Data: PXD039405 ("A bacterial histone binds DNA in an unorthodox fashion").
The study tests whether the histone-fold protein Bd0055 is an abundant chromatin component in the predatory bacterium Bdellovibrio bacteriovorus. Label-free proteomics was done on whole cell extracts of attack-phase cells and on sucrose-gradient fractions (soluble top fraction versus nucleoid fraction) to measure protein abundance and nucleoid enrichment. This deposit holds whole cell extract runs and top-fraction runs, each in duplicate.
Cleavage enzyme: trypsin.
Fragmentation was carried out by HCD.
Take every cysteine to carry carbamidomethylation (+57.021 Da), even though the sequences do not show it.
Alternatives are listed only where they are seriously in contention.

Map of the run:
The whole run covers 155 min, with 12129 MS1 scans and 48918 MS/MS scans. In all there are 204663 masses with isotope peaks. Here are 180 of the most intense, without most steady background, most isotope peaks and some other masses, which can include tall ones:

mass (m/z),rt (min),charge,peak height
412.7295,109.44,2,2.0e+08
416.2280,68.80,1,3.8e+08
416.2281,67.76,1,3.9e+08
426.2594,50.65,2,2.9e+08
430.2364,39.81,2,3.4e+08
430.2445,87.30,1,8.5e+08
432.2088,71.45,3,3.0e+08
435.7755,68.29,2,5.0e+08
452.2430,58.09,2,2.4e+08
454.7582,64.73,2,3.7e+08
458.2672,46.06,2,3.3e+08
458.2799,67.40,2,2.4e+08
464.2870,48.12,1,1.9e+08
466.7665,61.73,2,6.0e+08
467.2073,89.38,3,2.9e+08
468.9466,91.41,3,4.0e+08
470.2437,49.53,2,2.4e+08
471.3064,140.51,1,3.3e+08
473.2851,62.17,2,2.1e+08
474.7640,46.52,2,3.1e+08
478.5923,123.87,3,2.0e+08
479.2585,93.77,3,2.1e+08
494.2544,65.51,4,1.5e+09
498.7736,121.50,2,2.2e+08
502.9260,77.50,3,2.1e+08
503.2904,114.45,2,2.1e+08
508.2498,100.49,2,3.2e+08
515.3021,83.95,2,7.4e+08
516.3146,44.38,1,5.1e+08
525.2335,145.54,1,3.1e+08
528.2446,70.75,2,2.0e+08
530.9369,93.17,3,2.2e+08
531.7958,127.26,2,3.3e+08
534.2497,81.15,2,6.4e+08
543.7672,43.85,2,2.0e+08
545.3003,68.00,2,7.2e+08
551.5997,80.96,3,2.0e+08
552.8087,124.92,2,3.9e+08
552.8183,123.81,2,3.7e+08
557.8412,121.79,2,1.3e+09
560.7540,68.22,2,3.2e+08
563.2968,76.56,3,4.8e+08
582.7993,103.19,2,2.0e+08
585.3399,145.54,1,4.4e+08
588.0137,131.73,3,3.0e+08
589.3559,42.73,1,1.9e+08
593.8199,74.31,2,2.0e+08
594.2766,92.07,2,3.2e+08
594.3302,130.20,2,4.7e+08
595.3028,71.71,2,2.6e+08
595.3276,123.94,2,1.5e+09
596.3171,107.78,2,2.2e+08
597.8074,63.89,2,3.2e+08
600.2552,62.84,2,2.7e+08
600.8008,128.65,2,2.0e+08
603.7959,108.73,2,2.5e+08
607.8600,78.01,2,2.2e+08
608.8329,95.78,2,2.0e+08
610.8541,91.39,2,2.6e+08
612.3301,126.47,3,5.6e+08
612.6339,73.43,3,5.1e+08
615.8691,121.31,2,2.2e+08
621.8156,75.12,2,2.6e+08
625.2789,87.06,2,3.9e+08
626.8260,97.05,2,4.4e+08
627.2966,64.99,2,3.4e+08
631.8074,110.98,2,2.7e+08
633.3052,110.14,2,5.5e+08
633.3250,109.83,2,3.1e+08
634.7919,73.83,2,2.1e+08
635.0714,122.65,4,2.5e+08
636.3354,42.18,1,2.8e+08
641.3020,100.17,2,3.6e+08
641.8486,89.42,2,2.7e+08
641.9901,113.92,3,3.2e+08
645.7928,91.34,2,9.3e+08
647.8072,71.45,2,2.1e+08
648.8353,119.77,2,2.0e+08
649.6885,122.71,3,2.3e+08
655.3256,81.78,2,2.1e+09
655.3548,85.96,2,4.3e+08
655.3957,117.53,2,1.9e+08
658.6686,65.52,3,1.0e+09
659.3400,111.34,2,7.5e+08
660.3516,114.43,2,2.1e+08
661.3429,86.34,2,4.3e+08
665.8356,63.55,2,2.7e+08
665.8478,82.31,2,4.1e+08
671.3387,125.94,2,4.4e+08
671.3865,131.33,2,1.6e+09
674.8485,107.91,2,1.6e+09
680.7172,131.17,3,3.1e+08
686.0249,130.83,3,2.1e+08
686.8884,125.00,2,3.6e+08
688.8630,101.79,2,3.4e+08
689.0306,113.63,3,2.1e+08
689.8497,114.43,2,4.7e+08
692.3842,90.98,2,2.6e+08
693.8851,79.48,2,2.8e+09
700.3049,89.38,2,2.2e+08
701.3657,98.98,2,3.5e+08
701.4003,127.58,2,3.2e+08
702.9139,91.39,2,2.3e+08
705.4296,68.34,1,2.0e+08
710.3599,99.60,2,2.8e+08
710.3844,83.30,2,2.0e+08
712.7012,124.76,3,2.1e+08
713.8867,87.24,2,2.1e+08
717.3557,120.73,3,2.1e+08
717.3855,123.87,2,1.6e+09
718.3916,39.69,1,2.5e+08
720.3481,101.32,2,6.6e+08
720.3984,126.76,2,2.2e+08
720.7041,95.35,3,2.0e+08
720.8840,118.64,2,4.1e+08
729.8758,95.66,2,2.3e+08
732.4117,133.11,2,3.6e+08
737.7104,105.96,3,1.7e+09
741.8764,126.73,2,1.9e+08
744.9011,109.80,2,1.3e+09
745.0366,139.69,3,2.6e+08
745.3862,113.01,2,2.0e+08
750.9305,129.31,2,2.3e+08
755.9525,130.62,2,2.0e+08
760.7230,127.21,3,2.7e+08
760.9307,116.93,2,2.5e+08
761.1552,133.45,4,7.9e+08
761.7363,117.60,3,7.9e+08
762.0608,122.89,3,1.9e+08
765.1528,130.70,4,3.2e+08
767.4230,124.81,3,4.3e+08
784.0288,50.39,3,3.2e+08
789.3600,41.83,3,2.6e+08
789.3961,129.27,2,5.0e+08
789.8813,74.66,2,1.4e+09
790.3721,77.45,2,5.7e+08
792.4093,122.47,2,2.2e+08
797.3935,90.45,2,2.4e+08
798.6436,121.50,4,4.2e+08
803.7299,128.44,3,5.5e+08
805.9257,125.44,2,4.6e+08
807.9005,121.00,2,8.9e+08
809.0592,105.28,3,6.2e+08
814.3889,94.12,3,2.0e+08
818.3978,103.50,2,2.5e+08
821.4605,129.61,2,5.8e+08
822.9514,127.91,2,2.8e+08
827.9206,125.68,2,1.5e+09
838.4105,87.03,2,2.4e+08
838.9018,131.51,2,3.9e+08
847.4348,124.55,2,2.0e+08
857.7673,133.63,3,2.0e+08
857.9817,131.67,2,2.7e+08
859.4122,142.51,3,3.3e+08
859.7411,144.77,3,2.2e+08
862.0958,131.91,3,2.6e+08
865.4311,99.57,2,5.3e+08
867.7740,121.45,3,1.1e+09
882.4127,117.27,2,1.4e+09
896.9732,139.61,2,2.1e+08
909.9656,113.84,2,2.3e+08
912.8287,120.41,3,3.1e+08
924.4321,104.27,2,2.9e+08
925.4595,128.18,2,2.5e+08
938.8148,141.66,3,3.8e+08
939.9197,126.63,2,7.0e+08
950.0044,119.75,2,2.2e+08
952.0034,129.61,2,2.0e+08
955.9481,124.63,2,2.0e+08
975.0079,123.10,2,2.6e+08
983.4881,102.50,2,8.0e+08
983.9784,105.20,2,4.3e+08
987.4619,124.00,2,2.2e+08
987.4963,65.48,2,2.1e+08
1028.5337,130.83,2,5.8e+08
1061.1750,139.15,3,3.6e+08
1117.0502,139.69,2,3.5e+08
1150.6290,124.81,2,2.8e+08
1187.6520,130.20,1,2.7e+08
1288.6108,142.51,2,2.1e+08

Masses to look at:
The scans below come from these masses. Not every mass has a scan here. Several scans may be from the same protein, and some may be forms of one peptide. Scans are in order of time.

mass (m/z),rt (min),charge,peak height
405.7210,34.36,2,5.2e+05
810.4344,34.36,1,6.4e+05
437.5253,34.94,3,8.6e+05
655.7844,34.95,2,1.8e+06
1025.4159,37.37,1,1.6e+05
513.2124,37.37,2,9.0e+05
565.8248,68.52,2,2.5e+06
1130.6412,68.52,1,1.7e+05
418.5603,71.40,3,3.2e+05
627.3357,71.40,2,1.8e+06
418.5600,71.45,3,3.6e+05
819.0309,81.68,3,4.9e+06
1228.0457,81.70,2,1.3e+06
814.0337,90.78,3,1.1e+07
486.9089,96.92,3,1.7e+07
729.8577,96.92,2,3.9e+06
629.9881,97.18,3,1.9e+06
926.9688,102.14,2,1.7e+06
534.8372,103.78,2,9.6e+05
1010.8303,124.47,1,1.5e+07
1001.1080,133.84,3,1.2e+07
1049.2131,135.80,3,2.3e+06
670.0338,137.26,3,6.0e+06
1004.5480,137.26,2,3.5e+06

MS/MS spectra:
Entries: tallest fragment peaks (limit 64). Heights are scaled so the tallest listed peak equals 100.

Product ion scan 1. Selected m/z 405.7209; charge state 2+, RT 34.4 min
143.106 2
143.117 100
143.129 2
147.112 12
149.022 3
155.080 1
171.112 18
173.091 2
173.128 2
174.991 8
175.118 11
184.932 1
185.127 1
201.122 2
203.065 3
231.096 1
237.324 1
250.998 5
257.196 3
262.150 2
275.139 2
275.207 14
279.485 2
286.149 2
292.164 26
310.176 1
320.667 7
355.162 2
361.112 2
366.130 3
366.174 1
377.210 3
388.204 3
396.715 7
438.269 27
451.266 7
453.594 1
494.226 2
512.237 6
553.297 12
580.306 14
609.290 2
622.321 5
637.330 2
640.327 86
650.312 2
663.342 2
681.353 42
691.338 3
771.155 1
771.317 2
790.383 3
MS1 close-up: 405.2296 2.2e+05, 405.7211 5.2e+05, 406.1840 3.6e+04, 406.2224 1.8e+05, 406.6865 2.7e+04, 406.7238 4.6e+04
Ranked matches:
- GLSDYKK [99%]
Source protein: Uncharacterized protein (Bd3304, Q6MI66)
Matched peaks: 143.117 -> a2; 640.327 -> y5; 438.269 -> y3; 292.164 -> int(YK); 171.112 -> b2; 275.207 -> y2; 147.112 -> y1; 553.297 -> y4; 320.667 -> y5²⁺; 396.715 -> precursor-H2O²⁺; 622.321 -> y5-H2O; 366.130 -> int(SDY); 377.210 -> y6²⁺; 203.065 -> int(SD); 257.196 -> y2-H2O; 173.128 -> int(LS-CO); 355.162 -> b4-H2O; 494.226 -> int(SDYK); 201.122 -> int(LS)

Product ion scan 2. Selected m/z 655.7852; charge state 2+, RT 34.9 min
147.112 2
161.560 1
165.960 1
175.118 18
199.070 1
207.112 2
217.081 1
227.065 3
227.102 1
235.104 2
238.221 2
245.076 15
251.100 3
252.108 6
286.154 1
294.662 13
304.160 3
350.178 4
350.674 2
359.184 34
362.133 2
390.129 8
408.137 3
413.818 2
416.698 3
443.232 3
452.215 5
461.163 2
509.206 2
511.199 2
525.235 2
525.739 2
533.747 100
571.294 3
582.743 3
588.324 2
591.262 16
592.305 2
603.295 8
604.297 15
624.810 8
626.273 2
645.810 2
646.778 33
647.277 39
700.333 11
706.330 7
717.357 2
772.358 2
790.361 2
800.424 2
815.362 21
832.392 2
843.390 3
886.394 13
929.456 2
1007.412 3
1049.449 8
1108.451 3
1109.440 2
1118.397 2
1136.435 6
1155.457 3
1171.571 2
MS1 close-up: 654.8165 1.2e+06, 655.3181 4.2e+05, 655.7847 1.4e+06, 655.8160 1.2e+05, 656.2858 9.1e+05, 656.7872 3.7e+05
Ranked matches:
- EDYADEQRER [99%]
Source protein: Uncharacterized protein (Bd3304, Q6MI66)
Matched peaks: 533.747 -> y8²⁺; 647.277 -> precursor-NH3²⁺; 359.184 -> y5²⁺; 646.778 -> precursor-H2O²⁺; 815.362 -> y6-NH3; 175.118 -> y1; 591.262 -> y9²⁺; 245.076 -> b2; 886.394 -> y7-NH3; 700.333 -> y5-NH3; 390.129 -> b3-H2O; 1049.449 -> y8-NH3; 1136.435 -> b9; 452.215 -> y7²⁺; 350.178 -> y5-H2O²⁺; 408.137 -> b3; 227.065 -> b2-H2O; 582.743 -> y9-NH3²⁺; 416.698 -> y6²⁺; 571.294 -> y4-NH3; 443.232 -> y3-NH3; 1007.412 -> b8; 304.160 -> y2; 1108.451 -> a9; 832.392 -> y6; 350.674 -> y5-NH3²⁺; 525.739 -> y8-NH3²⁺+i; 525.235 -> y8-NH3²⁺; 588.324 -> y4; 717.357 -> y5; 461.163 -> b4-H2O; 286.154 -> y2-H2O; 217.081 -> a2

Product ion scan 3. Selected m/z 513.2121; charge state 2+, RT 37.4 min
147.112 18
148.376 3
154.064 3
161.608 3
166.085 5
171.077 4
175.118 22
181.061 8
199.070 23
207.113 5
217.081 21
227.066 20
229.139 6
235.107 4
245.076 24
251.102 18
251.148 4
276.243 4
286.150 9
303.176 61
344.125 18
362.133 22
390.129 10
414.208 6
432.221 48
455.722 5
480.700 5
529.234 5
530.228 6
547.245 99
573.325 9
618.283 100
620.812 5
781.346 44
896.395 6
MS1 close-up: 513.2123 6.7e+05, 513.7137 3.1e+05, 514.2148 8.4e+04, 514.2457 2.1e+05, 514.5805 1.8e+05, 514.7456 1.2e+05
Relative to scan 2, this peptide measures about 285.15 Da lighter. Shared peaks include scan 2's b2 and y1. Moved by the same mass: scan 2's y4 to 303.176 (y2 here), y5 to 432.221 (y3 here), y6 to 547.245 (y4 here).
Ranked matches:
- EDYADEQR [99%]
Source protein: Uncharacterized protein (Bd3304, Q6MI66)
Matched peaks: 618.283 -> y5; 547.245 -> y4; 303.176 -> y2; 432.221 -> y3; 781.346 -> y6; 245.076 -> b2; 175.118 -> y1; 217.081 -> a2; 227.066 -> b2-H2O; 390.129 -> b3-H2O; 286.150 -> y2-NH3; 414.208 -> y3-H2O; 529.234 -> y4-H2O; 207.113 -> int(YA-CO); 235.107 -> int(YA)

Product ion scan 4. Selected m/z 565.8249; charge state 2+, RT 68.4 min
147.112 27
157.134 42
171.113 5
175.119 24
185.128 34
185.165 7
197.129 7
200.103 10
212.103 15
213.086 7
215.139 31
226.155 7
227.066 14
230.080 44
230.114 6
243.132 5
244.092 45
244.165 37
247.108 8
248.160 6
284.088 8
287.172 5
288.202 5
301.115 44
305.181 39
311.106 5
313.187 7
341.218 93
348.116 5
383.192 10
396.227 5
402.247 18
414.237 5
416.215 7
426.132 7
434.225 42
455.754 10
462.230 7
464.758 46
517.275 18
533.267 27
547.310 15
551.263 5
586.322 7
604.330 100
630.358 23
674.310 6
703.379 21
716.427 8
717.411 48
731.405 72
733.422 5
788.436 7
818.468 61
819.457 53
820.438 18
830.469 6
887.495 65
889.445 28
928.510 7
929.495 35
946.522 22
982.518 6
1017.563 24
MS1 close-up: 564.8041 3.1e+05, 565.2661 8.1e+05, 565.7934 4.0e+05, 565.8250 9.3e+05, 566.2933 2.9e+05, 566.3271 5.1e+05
Ranked matches:
- LAQTLGIEGTK [99%]
Source protein: arsenite-transporting ATPase (Bd3762, Q6MH03)
Matched peaks: 604.330 -> y6; 818.468 -> y8; 717.411 -> y7; 464.758 -> y9-H2O²⁺; 434.225 -> y4; 157.134 -> a2; 305.181 -> y3; 929.495 -> y9-NH3; 185.128 -> b2; 215.139 -> int(TL); 147.112 -> y1; 1017.563 -> y10; 946.522 -> y9; 547.310 -> y5; 212.103 -> int(QT-H2O); 200.103 -> int(AQ); 197.129 -> int(TL-H2O); 586.322 -> y6-H2O; 928.510 -> y9-H2O; 416.215 -> y4-H2O; 313.187 -> b3; 230.114 -> int(QT); 248.160 -> y2; 287.172 -> y3-H2O; 414.237 -> b4; 243.132 -> int(IE); 171.113 -> int(LG); 396.227 -> b4-H2O

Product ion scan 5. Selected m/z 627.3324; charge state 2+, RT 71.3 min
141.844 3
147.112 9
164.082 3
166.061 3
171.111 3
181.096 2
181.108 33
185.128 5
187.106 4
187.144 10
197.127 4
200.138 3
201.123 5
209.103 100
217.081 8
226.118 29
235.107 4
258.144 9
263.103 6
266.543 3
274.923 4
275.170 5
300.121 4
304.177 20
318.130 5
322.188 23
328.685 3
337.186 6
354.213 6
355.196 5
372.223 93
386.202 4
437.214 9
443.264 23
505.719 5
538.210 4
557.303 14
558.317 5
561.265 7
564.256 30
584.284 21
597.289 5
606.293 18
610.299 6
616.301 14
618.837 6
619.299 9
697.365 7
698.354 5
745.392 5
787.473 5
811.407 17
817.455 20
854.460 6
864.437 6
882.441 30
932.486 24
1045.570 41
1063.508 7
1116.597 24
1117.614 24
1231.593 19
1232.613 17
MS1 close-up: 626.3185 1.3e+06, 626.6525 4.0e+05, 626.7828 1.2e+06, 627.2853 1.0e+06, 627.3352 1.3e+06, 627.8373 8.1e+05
Ranked matches:
- HAIDFLNAPQK [90%]
Source protein: arsenite-transporting ATPase (Bd3762, Q6MH03)
Matched peaks: 209.103 -> b2; 372.223 -> y3; 1045.570 -> y9; 181.108 -> a2; 882.441 -> b8; 226.118 -> int(PQ); 1116.597 -> y10; 932.486 -> y8; 322.188 -> b3; 443.264 -> y4; 584.284 -> b5; 817.455 -> y7; 304.177 -> b3-H2O; 811.407 -> b7; 557.303 -> y5; 258.144 -> y2-NH3; 147.112 -> y1; 437.214 -> b4; 697.365 -> b6; 864.437 -> b8-H2O; 263.103 -> int(DF); 354.213 -> y3-H2O; 185.128 -> int(AI); 275.170 -> y2; 355.196 -> y3-NH3; 235.107 -> int(DF-CO)

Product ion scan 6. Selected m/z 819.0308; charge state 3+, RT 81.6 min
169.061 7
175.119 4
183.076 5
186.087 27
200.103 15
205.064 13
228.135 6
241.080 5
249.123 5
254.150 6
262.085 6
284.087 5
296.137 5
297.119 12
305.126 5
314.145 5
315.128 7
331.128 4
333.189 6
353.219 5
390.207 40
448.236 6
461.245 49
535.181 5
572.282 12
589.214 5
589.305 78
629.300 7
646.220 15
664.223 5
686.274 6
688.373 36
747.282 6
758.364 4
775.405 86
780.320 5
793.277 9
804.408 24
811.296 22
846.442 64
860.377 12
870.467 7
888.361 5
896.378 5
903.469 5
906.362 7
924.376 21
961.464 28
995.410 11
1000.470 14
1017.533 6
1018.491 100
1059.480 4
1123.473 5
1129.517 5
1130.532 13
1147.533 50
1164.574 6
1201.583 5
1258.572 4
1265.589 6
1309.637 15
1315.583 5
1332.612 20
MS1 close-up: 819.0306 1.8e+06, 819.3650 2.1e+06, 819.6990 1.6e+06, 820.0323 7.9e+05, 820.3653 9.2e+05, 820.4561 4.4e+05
Ranked matches:
- GM(+15.99)GASDEFIAQGQEGDASVQAGGTR [99%]
Source protein: Uncharacterized protein (Bd3304, Q6MI66)
Matched peaks: 1018.491 -> y11; 775.405 -> y8; 589.305 -> y6; 846.442 -> y9; 1147.533 -> y12; 461.245 -> y5; 390.207 -> y4; 688.373 -> y7; 961.464 -> y10; 186.087 -> int(QG); 811.296 -> b8; 924.376 -> b9; 1332.612 -> y14; 200.103 -> int(AQ); 1000.470 -> y11-H2O; 205.064 -> b2; 297.119 -> int(GQE-H2O); 572.282 -> y6-NH3; 860.377 -> b9-CH4SO; 995.410 -> b10; 793.277 -> b8-H2O; 315.128 -> int(GQE); 906.362 -> b9-H2O; 629.300 -> y13-H2O²⁺; 262.085 -> b3; 228.135 -> int(VQ); 333.189 -> y3; 1129.517 -> y12-H2O; 896.378 -> a9; 1315.583 -> y14-NH3; 1123.473 -> b11; 535.181 -> b6; 664.223 -> b7; 314.145 -> int(QGQ); 175.119 -> y1; 1258.572 -> y13-NH3; 1059.480 -> b11-CH4SO

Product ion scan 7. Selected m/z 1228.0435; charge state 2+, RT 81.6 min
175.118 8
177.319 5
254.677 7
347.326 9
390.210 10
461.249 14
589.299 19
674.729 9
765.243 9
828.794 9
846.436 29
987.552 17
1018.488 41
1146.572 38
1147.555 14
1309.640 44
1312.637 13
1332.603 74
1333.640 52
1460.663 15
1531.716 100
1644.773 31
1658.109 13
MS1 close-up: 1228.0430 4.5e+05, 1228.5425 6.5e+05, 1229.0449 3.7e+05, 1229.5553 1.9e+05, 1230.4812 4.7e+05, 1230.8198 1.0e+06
The same neutral mass as scan 6, in a different charge state and at about the same time. The peaks in common include scan 6's y1, y4, y5, y6, y9, y11, y12 and y14.
Ranked matches:
- GM(+15.99)GASDEFIAQGQEGDASVQAGGTR [90%]
Source protein: Uncharacterized protein (Bd3304, Q6MI66)
Matched peaks: 1531.716 -> y16; 1332.603 -> y14; 1018.488 -> y11; 1644.773 -> y17; 846.436 -> y9; 589.299 -> y6; 1460.663 -> y15; 1147.555 -> y12; 461.249 -> y5; 390.210 -> y4; 175.118 -> y1

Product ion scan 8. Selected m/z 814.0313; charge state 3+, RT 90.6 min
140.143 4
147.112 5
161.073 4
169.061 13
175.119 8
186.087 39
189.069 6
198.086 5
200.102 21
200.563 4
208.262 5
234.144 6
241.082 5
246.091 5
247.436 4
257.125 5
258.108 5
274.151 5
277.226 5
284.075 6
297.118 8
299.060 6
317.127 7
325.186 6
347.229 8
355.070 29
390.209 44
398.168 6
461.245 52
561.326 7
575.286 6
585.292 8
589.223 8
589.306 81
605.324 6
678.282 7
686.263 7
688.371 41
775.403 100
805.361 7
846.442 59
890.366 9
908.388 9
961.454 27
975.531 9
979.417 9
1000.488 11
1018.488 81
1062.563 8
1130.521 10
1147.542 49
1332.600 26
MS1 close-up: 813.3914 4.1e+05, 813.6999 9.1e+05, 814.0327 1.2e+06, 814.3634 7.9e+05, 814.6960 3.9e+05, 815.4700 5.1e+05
Ranked matches:
- GMGASDEFIAQGQEGDASVQAGGTR isolated at M+1 [95%]
Source protein: Uncharacterized protein (Bd3304, Q6MI66)
Matched peaks: 775.403 -> y8; 1018.488 -> y11; 589.306 -> y6; 846.442 -> y9; 461.245 -> y5; 390.209 -> y4; 688.371 -> y7; 186.087 -> int(QG); 1332.600 -> y14; 200.102 -> int(AQ); 1000.488 -> y11-H2O; 979.417 -> b10; 890.366 -> b9-H2O; 908.388 -> b9; 175.119 -> y1; 317.127 -> b4; 189.069 -> b2; 257.125 -> int(AQG); 258.108 -> int(QE); 246.091 -> b3; 161.073 -> a2

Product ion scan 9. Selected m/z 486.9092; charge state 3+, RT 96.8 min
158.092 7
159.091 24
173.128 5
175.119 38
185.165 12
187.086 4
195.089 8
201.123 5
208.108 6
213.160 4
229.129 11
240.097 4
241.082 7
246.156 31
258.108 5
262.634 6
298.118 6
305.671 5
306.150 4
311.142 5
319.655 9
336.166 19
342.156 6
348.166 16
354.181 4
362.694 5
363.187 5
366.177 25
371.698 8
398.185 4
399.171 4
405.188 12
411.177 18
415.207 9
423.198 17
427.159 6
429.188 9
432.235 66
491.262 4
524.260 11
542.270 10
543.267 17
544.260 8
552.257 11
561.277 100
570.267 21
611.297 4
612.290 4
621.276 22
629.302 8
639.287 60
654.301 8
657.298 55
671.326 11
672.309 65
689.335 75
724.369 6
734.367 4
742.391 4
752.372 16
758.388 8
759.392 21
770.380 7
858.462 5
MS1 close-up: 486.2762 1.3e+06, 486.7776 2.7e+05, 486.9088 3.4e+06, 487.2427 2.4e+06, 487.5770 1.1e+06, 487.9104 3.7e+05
Ranked matches:
- EVHGFSIQEWAR [99%]
Source protein: Uncharacterized protein (Bd3304, Q6MI66)
Matched peaks: 561.277 -> y4; 689.335 -> y5; 432.235 -> y3; 672.309 -> y5-NH3; 639.287 -> b6-H2O; 657.298 -> b6; 175.119 -> y1; 246.156 -> y2; 366.177 -> b3; 159.091 -> W immonium; 570.267 -> b5; 336.166 -> y5-H2O²⁺; 543.267 -> y4-H2O; 423.198 -> b4; 348.166 -> b3-H2O; 752.372 -> b7-H2O; 405.188 -> b4-H2O; 552.257 -> b5-H2O; 229.129 -> y2-NH3; 671.326 -> y5-H2O; 542.270 -> a5; 429.188 -> int(HGFS); 415.207 -> y3-NH3; 629.302 -> a6; 195.089 -> int(HG); 158.092 -> y1-NH3; 770.380 -> b7; 208.108 -> y3-NH3²⁺; 342.156 -> int(HGF); 201.123 -> a2; 258.108 -> int(QE); 240.097 -> int(QE-H2O); 742.391 -> a7

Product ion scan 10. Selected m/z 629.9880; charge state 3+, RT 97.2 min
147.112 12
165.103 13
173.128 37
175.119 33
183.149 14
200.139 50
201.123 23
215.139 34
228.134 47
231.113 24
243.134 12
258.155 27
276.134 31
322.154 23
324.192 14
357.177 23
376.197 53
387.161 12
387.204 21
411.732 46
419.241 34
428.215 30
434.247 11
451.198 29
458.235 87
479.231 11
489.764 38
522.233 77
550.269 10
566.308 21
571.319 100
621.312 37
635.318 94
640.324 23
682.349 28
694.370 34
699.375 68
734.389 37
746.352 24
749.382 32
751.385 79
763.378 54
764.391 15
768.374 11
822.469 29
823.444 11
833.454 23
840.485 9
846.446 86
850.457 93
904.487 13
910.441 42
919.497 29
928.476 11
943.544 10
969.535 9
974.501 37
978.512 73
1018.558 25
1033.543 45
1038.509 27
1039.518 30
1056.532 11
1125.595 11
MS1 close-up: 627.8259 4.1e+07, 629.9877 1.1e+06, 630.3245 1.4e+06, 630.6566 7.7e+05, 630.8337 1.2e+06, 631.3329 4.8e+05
Ranked matches: unknown

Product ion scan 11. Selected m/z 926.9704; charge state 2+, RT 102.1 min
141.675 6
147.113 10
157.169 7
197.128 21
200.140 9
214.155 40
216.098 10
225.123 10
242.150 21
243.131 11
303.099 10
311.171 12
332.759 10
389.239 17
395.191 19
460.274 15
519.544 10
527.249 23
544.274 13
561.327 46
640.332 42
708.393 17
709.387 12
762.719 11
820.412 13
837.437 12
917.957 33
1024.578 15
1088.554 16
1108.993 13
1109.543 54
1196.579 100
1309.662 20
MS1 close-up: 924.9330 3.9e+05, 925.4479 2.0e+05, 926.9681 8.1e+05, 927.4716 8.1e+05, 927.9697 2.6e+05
Ranked matches:
- QLSTNLSGSQEFTALEK [99%]
Source protein: arsenite-transporting ATPase (Bd3762, Q6MH03)
Matched peaks: 1196.579 -> y11; 1109.543 -> y10; 561.327 -> y5; 640.332 -> b6-NH3; 214.155 -> a2; 917.957 -> precursor-H2O²⁺; 527.249 -> b5-NH3; 242.150 -> b2; 1309.662 -> y12; 389.239 -> y3; 708.393 -> y6; 460.274 -> y4; 544.274 -> b5; 820.412 -> y7-NH3; 311.171 -> b3-H2O; 837.437 -> y7; 216.098 -> int(TN); 147.113 -> y1; 225.123 -> b2-NH3

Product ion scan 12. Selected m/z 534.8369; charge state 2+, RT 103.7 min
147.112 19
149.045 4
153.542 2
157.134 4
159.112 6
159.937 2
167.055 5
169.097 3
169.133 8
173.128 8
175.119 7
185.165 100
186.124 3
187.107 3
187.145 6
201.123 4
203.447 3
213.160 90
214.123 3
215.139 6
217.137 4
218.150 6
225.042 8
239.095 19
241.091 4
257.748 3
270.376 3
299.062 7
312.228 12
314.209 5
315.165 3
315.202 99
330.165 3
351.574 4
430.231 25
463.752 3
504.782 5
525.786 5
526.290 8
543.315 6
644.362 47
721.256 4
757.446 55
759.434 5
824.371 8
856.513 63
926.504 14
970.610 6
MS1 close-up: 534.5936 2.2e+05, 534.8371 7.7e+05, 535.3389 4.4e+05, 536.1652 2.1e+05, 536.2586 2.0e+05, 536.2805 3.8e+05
Ranked matches:
- VLVLTIDPAK [99%]
Source protein: arsenite-transporting ATPase (Bd3762, Q6MH03)
Matched peaks: 185.165 -> a2; 315.202 -> y3; 213.160 -> b2; 856.513 -> y8; 757.446 -> y7; 644.362 -> y6; 430.231 -> y4; 147.112 -> y1; 312.228 -> b3; 526.290 -> y5-NH3; 543.315 -> y5; 187.145 -> int(LT-CO); 218.150 -> y2; 215.139 -> int(LT); 314.209 -> int(VLT); 201.123 -> y2-NH3; 330.165 -> int(TID); 169.097 -> int(PA)

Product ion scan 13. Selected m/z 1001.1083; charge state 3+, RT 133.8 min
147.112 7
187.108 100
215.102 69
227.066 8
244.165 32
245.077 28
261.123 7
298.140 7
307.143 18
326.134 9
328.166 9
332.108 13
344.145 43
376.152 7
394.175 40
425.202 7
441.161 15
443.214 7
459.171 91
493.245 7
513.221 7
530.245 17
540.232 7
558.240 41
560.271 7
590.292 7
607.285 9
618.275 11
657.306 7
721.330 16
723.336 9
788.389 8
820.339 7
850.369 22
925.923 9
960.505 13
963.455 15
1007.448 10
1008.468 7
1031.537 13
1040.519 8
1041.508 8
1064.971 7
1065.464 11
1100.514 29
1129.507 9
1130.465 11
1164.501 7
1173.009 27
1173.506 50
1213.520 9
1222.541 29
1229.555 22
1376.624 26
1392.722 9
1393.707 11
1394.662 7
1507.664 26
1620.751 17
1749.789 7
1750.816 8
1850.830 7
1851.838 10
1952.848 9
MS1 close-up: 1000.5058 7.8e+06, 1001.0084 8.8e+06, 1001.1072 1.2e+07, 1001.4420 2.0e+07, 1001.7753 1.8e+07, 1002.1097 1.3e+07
Ranked matches:
- DVEDVVSEDYTELMFEHIENNVSCK [99%]
Source protein: Uncharacterized protein (Bd3304, Q6MI66)
Matched peaks: 187.108 -> a2; 459.171 -> b4; 215.102 -> b2; 1173.506 -> y19²⁺+i; 344.145 -> b3; 558.240 -> b5; 394.175 -> y3; 1222.541 -> y20²⁺; 1100.514 -> y9; 245.077 -> int(ED); 1173.009 -> y19²⁺; 1507.664 -> y12; 1376.624 -> y11; 1229.555 -> y10; 850.369 -> y7; 307.143 -> y2; 530.245 -> a5; 1620.751 -> y13; 721.330 -> y6; 441.161 -> b4-H2O; 963.455 -> y8; 332.108 -> int(SED); 1065.464 -> y17²⁺+i; 1007.448 -> y16²⁺; 1851.838 -> y15+i; 607.285 -> y5; 326.134 -> b3-H2O; 925.923 -> y15²⁺; 227.066 -> int(ED-H2O); 443.214 -> int(VEDV); 147.112 -> y1; 540.232 -> b5-H2O; 1164.501 -> y19-NH3²⁺; 1850.830 -> y15; 493.245 -> y4; 1064.971 -> y17²⁺; 657.306 -> b6; 1749.789 -> y14

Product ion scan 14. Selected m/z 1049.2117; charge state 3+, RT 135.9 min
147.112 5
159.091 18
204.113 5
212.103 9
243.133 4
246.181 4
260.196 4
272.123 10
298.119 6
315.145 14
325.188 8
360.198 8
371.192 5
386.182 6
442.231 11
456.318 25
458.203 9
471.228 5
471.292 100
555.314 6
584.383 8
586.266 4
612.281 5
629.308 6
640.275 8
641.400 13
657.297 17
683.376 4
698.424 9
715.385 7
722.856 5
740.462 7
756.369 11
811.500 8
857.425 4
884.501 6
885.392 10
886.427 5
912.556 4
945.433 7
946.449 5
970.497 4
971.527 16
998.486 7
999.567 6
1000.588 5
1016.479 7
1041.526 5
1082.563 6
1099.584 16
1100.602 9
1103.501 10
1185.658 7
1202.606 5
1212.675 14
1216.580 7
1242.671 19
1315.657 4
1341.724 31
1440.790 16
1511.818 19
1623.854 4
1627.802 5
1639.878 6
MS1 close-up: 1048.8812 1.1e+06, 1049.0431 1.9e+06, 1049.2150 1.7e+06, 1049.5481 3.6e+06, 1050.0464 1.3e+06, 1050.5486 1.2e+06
Ranked matches:
- LEQALGAEFEINEVLM(+15.99)VGGESTAVGQPLVK isolated at M+1 [99%]
Source protein: Large ribosomal subunit protein bL21 (rplU, Q6MGS3)
Matched peaks: 1341.724 -> y14; 456.318 -> y4; 1242.671 -> y13; 641.400 -> y6; 442.231 -> b4; 360.198 -> int(VLM(+15.99)); 584.383 -> y5; 811.500 -> y8; 740.462 -> y7; 1185.658 -> y12; 999.567 -> y10; 555.314 -> b5; 371.192 -> b3; 147.112 -> y1; 1315.657 -> b12; 683.376 -> b7; 243.133 -> b2; 246.181 -> y2; 912.556 -> y9

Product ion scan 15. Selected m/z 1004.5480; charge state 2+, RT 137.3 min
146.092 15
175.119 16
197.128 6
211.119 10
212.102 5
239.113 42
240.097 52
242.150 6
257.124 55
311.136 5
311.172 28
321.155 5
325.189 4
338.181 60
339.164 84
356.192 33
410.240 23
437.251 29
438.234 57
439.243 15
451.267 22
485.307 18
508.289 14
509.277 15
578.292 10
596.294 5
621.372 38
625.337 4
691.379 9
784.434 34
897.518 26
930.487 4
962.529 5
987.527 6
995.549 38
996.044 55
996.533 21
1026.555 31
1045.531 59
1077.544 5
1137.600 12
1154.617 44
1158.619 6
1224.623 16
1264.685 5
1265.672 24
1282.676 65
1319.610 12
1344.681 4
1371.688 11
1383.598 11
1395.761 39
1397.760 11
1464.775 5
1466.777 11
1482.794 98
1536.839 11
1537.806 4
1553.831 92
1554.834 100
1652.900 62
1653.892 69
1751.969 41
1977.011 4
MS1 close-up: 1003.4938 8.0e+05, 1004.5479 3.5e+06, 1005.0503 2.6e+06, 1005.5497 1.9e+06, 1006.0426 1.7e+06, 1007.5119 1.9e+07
Ranked matches:
- QQVVASLQQELYGLLYR [99%]
Source protein: Uncharacterized protein (Bd3304, Q6MI66)
Matched peaks: 1554.834 -> y13+i; 1482.794 -> y12; 1553.831 -> y13; 339.164 -> b3-NH3; 1653.892 -> b15-NH3; 1282.676 -> y10; 1652.900 -> y14; 338.181 -> y2; 438.234 -> b4-NH3; 257.124 -> b2; 996.044 -> precursor-H2O²⁺+i; 240.097 -> b2-NH3; 1154.617 -> y9; 239.113 -> b2-H2O; 1751.969 -> y15; 1395.761 -> y11; 995.549 -> precursor-H2O²⁺; 621.372 -> y5; 784.434 -> y6; 356.192 -> b3; 1026.555 -> y8; 437.251 -> b4-H2O; 897.518 -> y7; 451.267 -> y3; 175.119 -> y1; 509.277 -> b5-NH3; 508.289 -> b5-H2O; 1137.600 -> y9-NH3; 242.150 -> int(LQ); 1464.775 -> y12-H2O; 321.155 -> y2-NH3

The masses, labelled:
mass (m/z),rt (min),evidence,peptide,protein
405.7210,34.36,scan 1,GLSDYKK,Uncharacterized protein (Q6MI66)
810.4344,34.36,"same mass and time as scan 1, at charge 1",GLSDYKK,Uncharacterized protein (Q6MI66)
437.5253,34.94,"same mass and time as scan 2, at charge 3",EDYADEQRER,Uncharacterized protein (Q6MI66)
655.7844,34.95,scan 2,EDYADEQRER,Uncharacterized protein (Q6MI66)
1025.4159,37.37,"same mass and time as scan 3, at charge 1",EDYADEQR,Uncharacterized protein (Q6MI66)
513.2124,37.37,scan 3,EDYADEQR,Uncharacterized protein (Q6MI66)
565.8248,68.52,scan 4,LAQTLGIEGTK,arsenite-transporting ATPase (Q6MH03)
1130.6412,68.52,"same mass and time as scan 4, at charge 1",LAQTLGIEGTK,arsenite-transporting ATPase (Q6MH03)
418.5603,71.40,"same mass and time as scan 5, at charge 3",HAIDFLNAPQK,arsenite-transporting ATPase (Q6MH03)
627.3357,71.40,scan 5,HAIDFLNAPQK,arsenite-transporting ATPase (Q6MH03)
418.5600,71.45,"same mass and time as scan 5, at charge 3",HAIDFLNAPQK,arsenite-transporting ATPase (Q6MH03)
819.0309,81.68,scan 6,GM(+15.99)GASDEFIAQGQEGDASVQAGGTR,Uncharacterized protein (Q6MI66)
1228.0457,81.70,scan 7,GM(+15.99)GASDEFIAQGQEGDASVQAGGTR,Uncharacterized protein (Q6MI66)
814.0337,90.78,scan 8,GMGASDEFIAQGQEGDASVQAGGTR isolated at M+1,Uncharacterized protein (Q6MI66)
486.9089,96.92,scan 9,EVHGFSIQEWAR,Uncharacterized protein (Q6MI66)
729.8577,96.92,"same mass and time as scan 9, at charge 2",EVHGFSIQEWAR,Uncharacterized protein (Q6MI66)
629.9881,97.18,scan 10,unknown,-
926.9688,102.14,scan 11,QLSTNLSGSQEFTALEK,arsenite-transporting ATPase (Q6MH03)
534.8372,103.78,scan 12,VLVLTIDPAK,arsenite-transporting ATPase (Q6MH03)
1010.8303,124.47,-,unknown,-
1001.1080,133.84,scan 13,DVEDVVSEDYTELMFEHIENNVSCK,Uncharacterized protein (Q6MI66)
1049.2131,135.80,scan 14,LEQALGAEFEINEVLM(+15.99)VGGESTAVGQPLVK isolated at M+1,rplU
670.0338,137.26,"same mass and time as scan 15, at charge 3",QQVVASLQQELYGLLYR,Uncharacterized protein (Q6MI66)
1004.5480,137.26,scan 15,QQVVASLQQELYGLLYR,Uncharacterized protein (Q6MI66)

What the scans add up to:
- Scans 1, 2, 3, 6, 7, 8, 9, 13 and 15: 7 peptides of Uncharacterized protein (Bd3304, Q6MI66). These scans cover residues 88-112, 116-152, 188-194, 225-234 and 643-659 of its 717 residues.
- Scans 4, 5, 11 and 12: 4 peptides of arsenite-transporting ATPase (Bd3762, Q6MH03). These scans cover residues 38-47, 49-59, 109-125 and 147-157 of its 357 residues.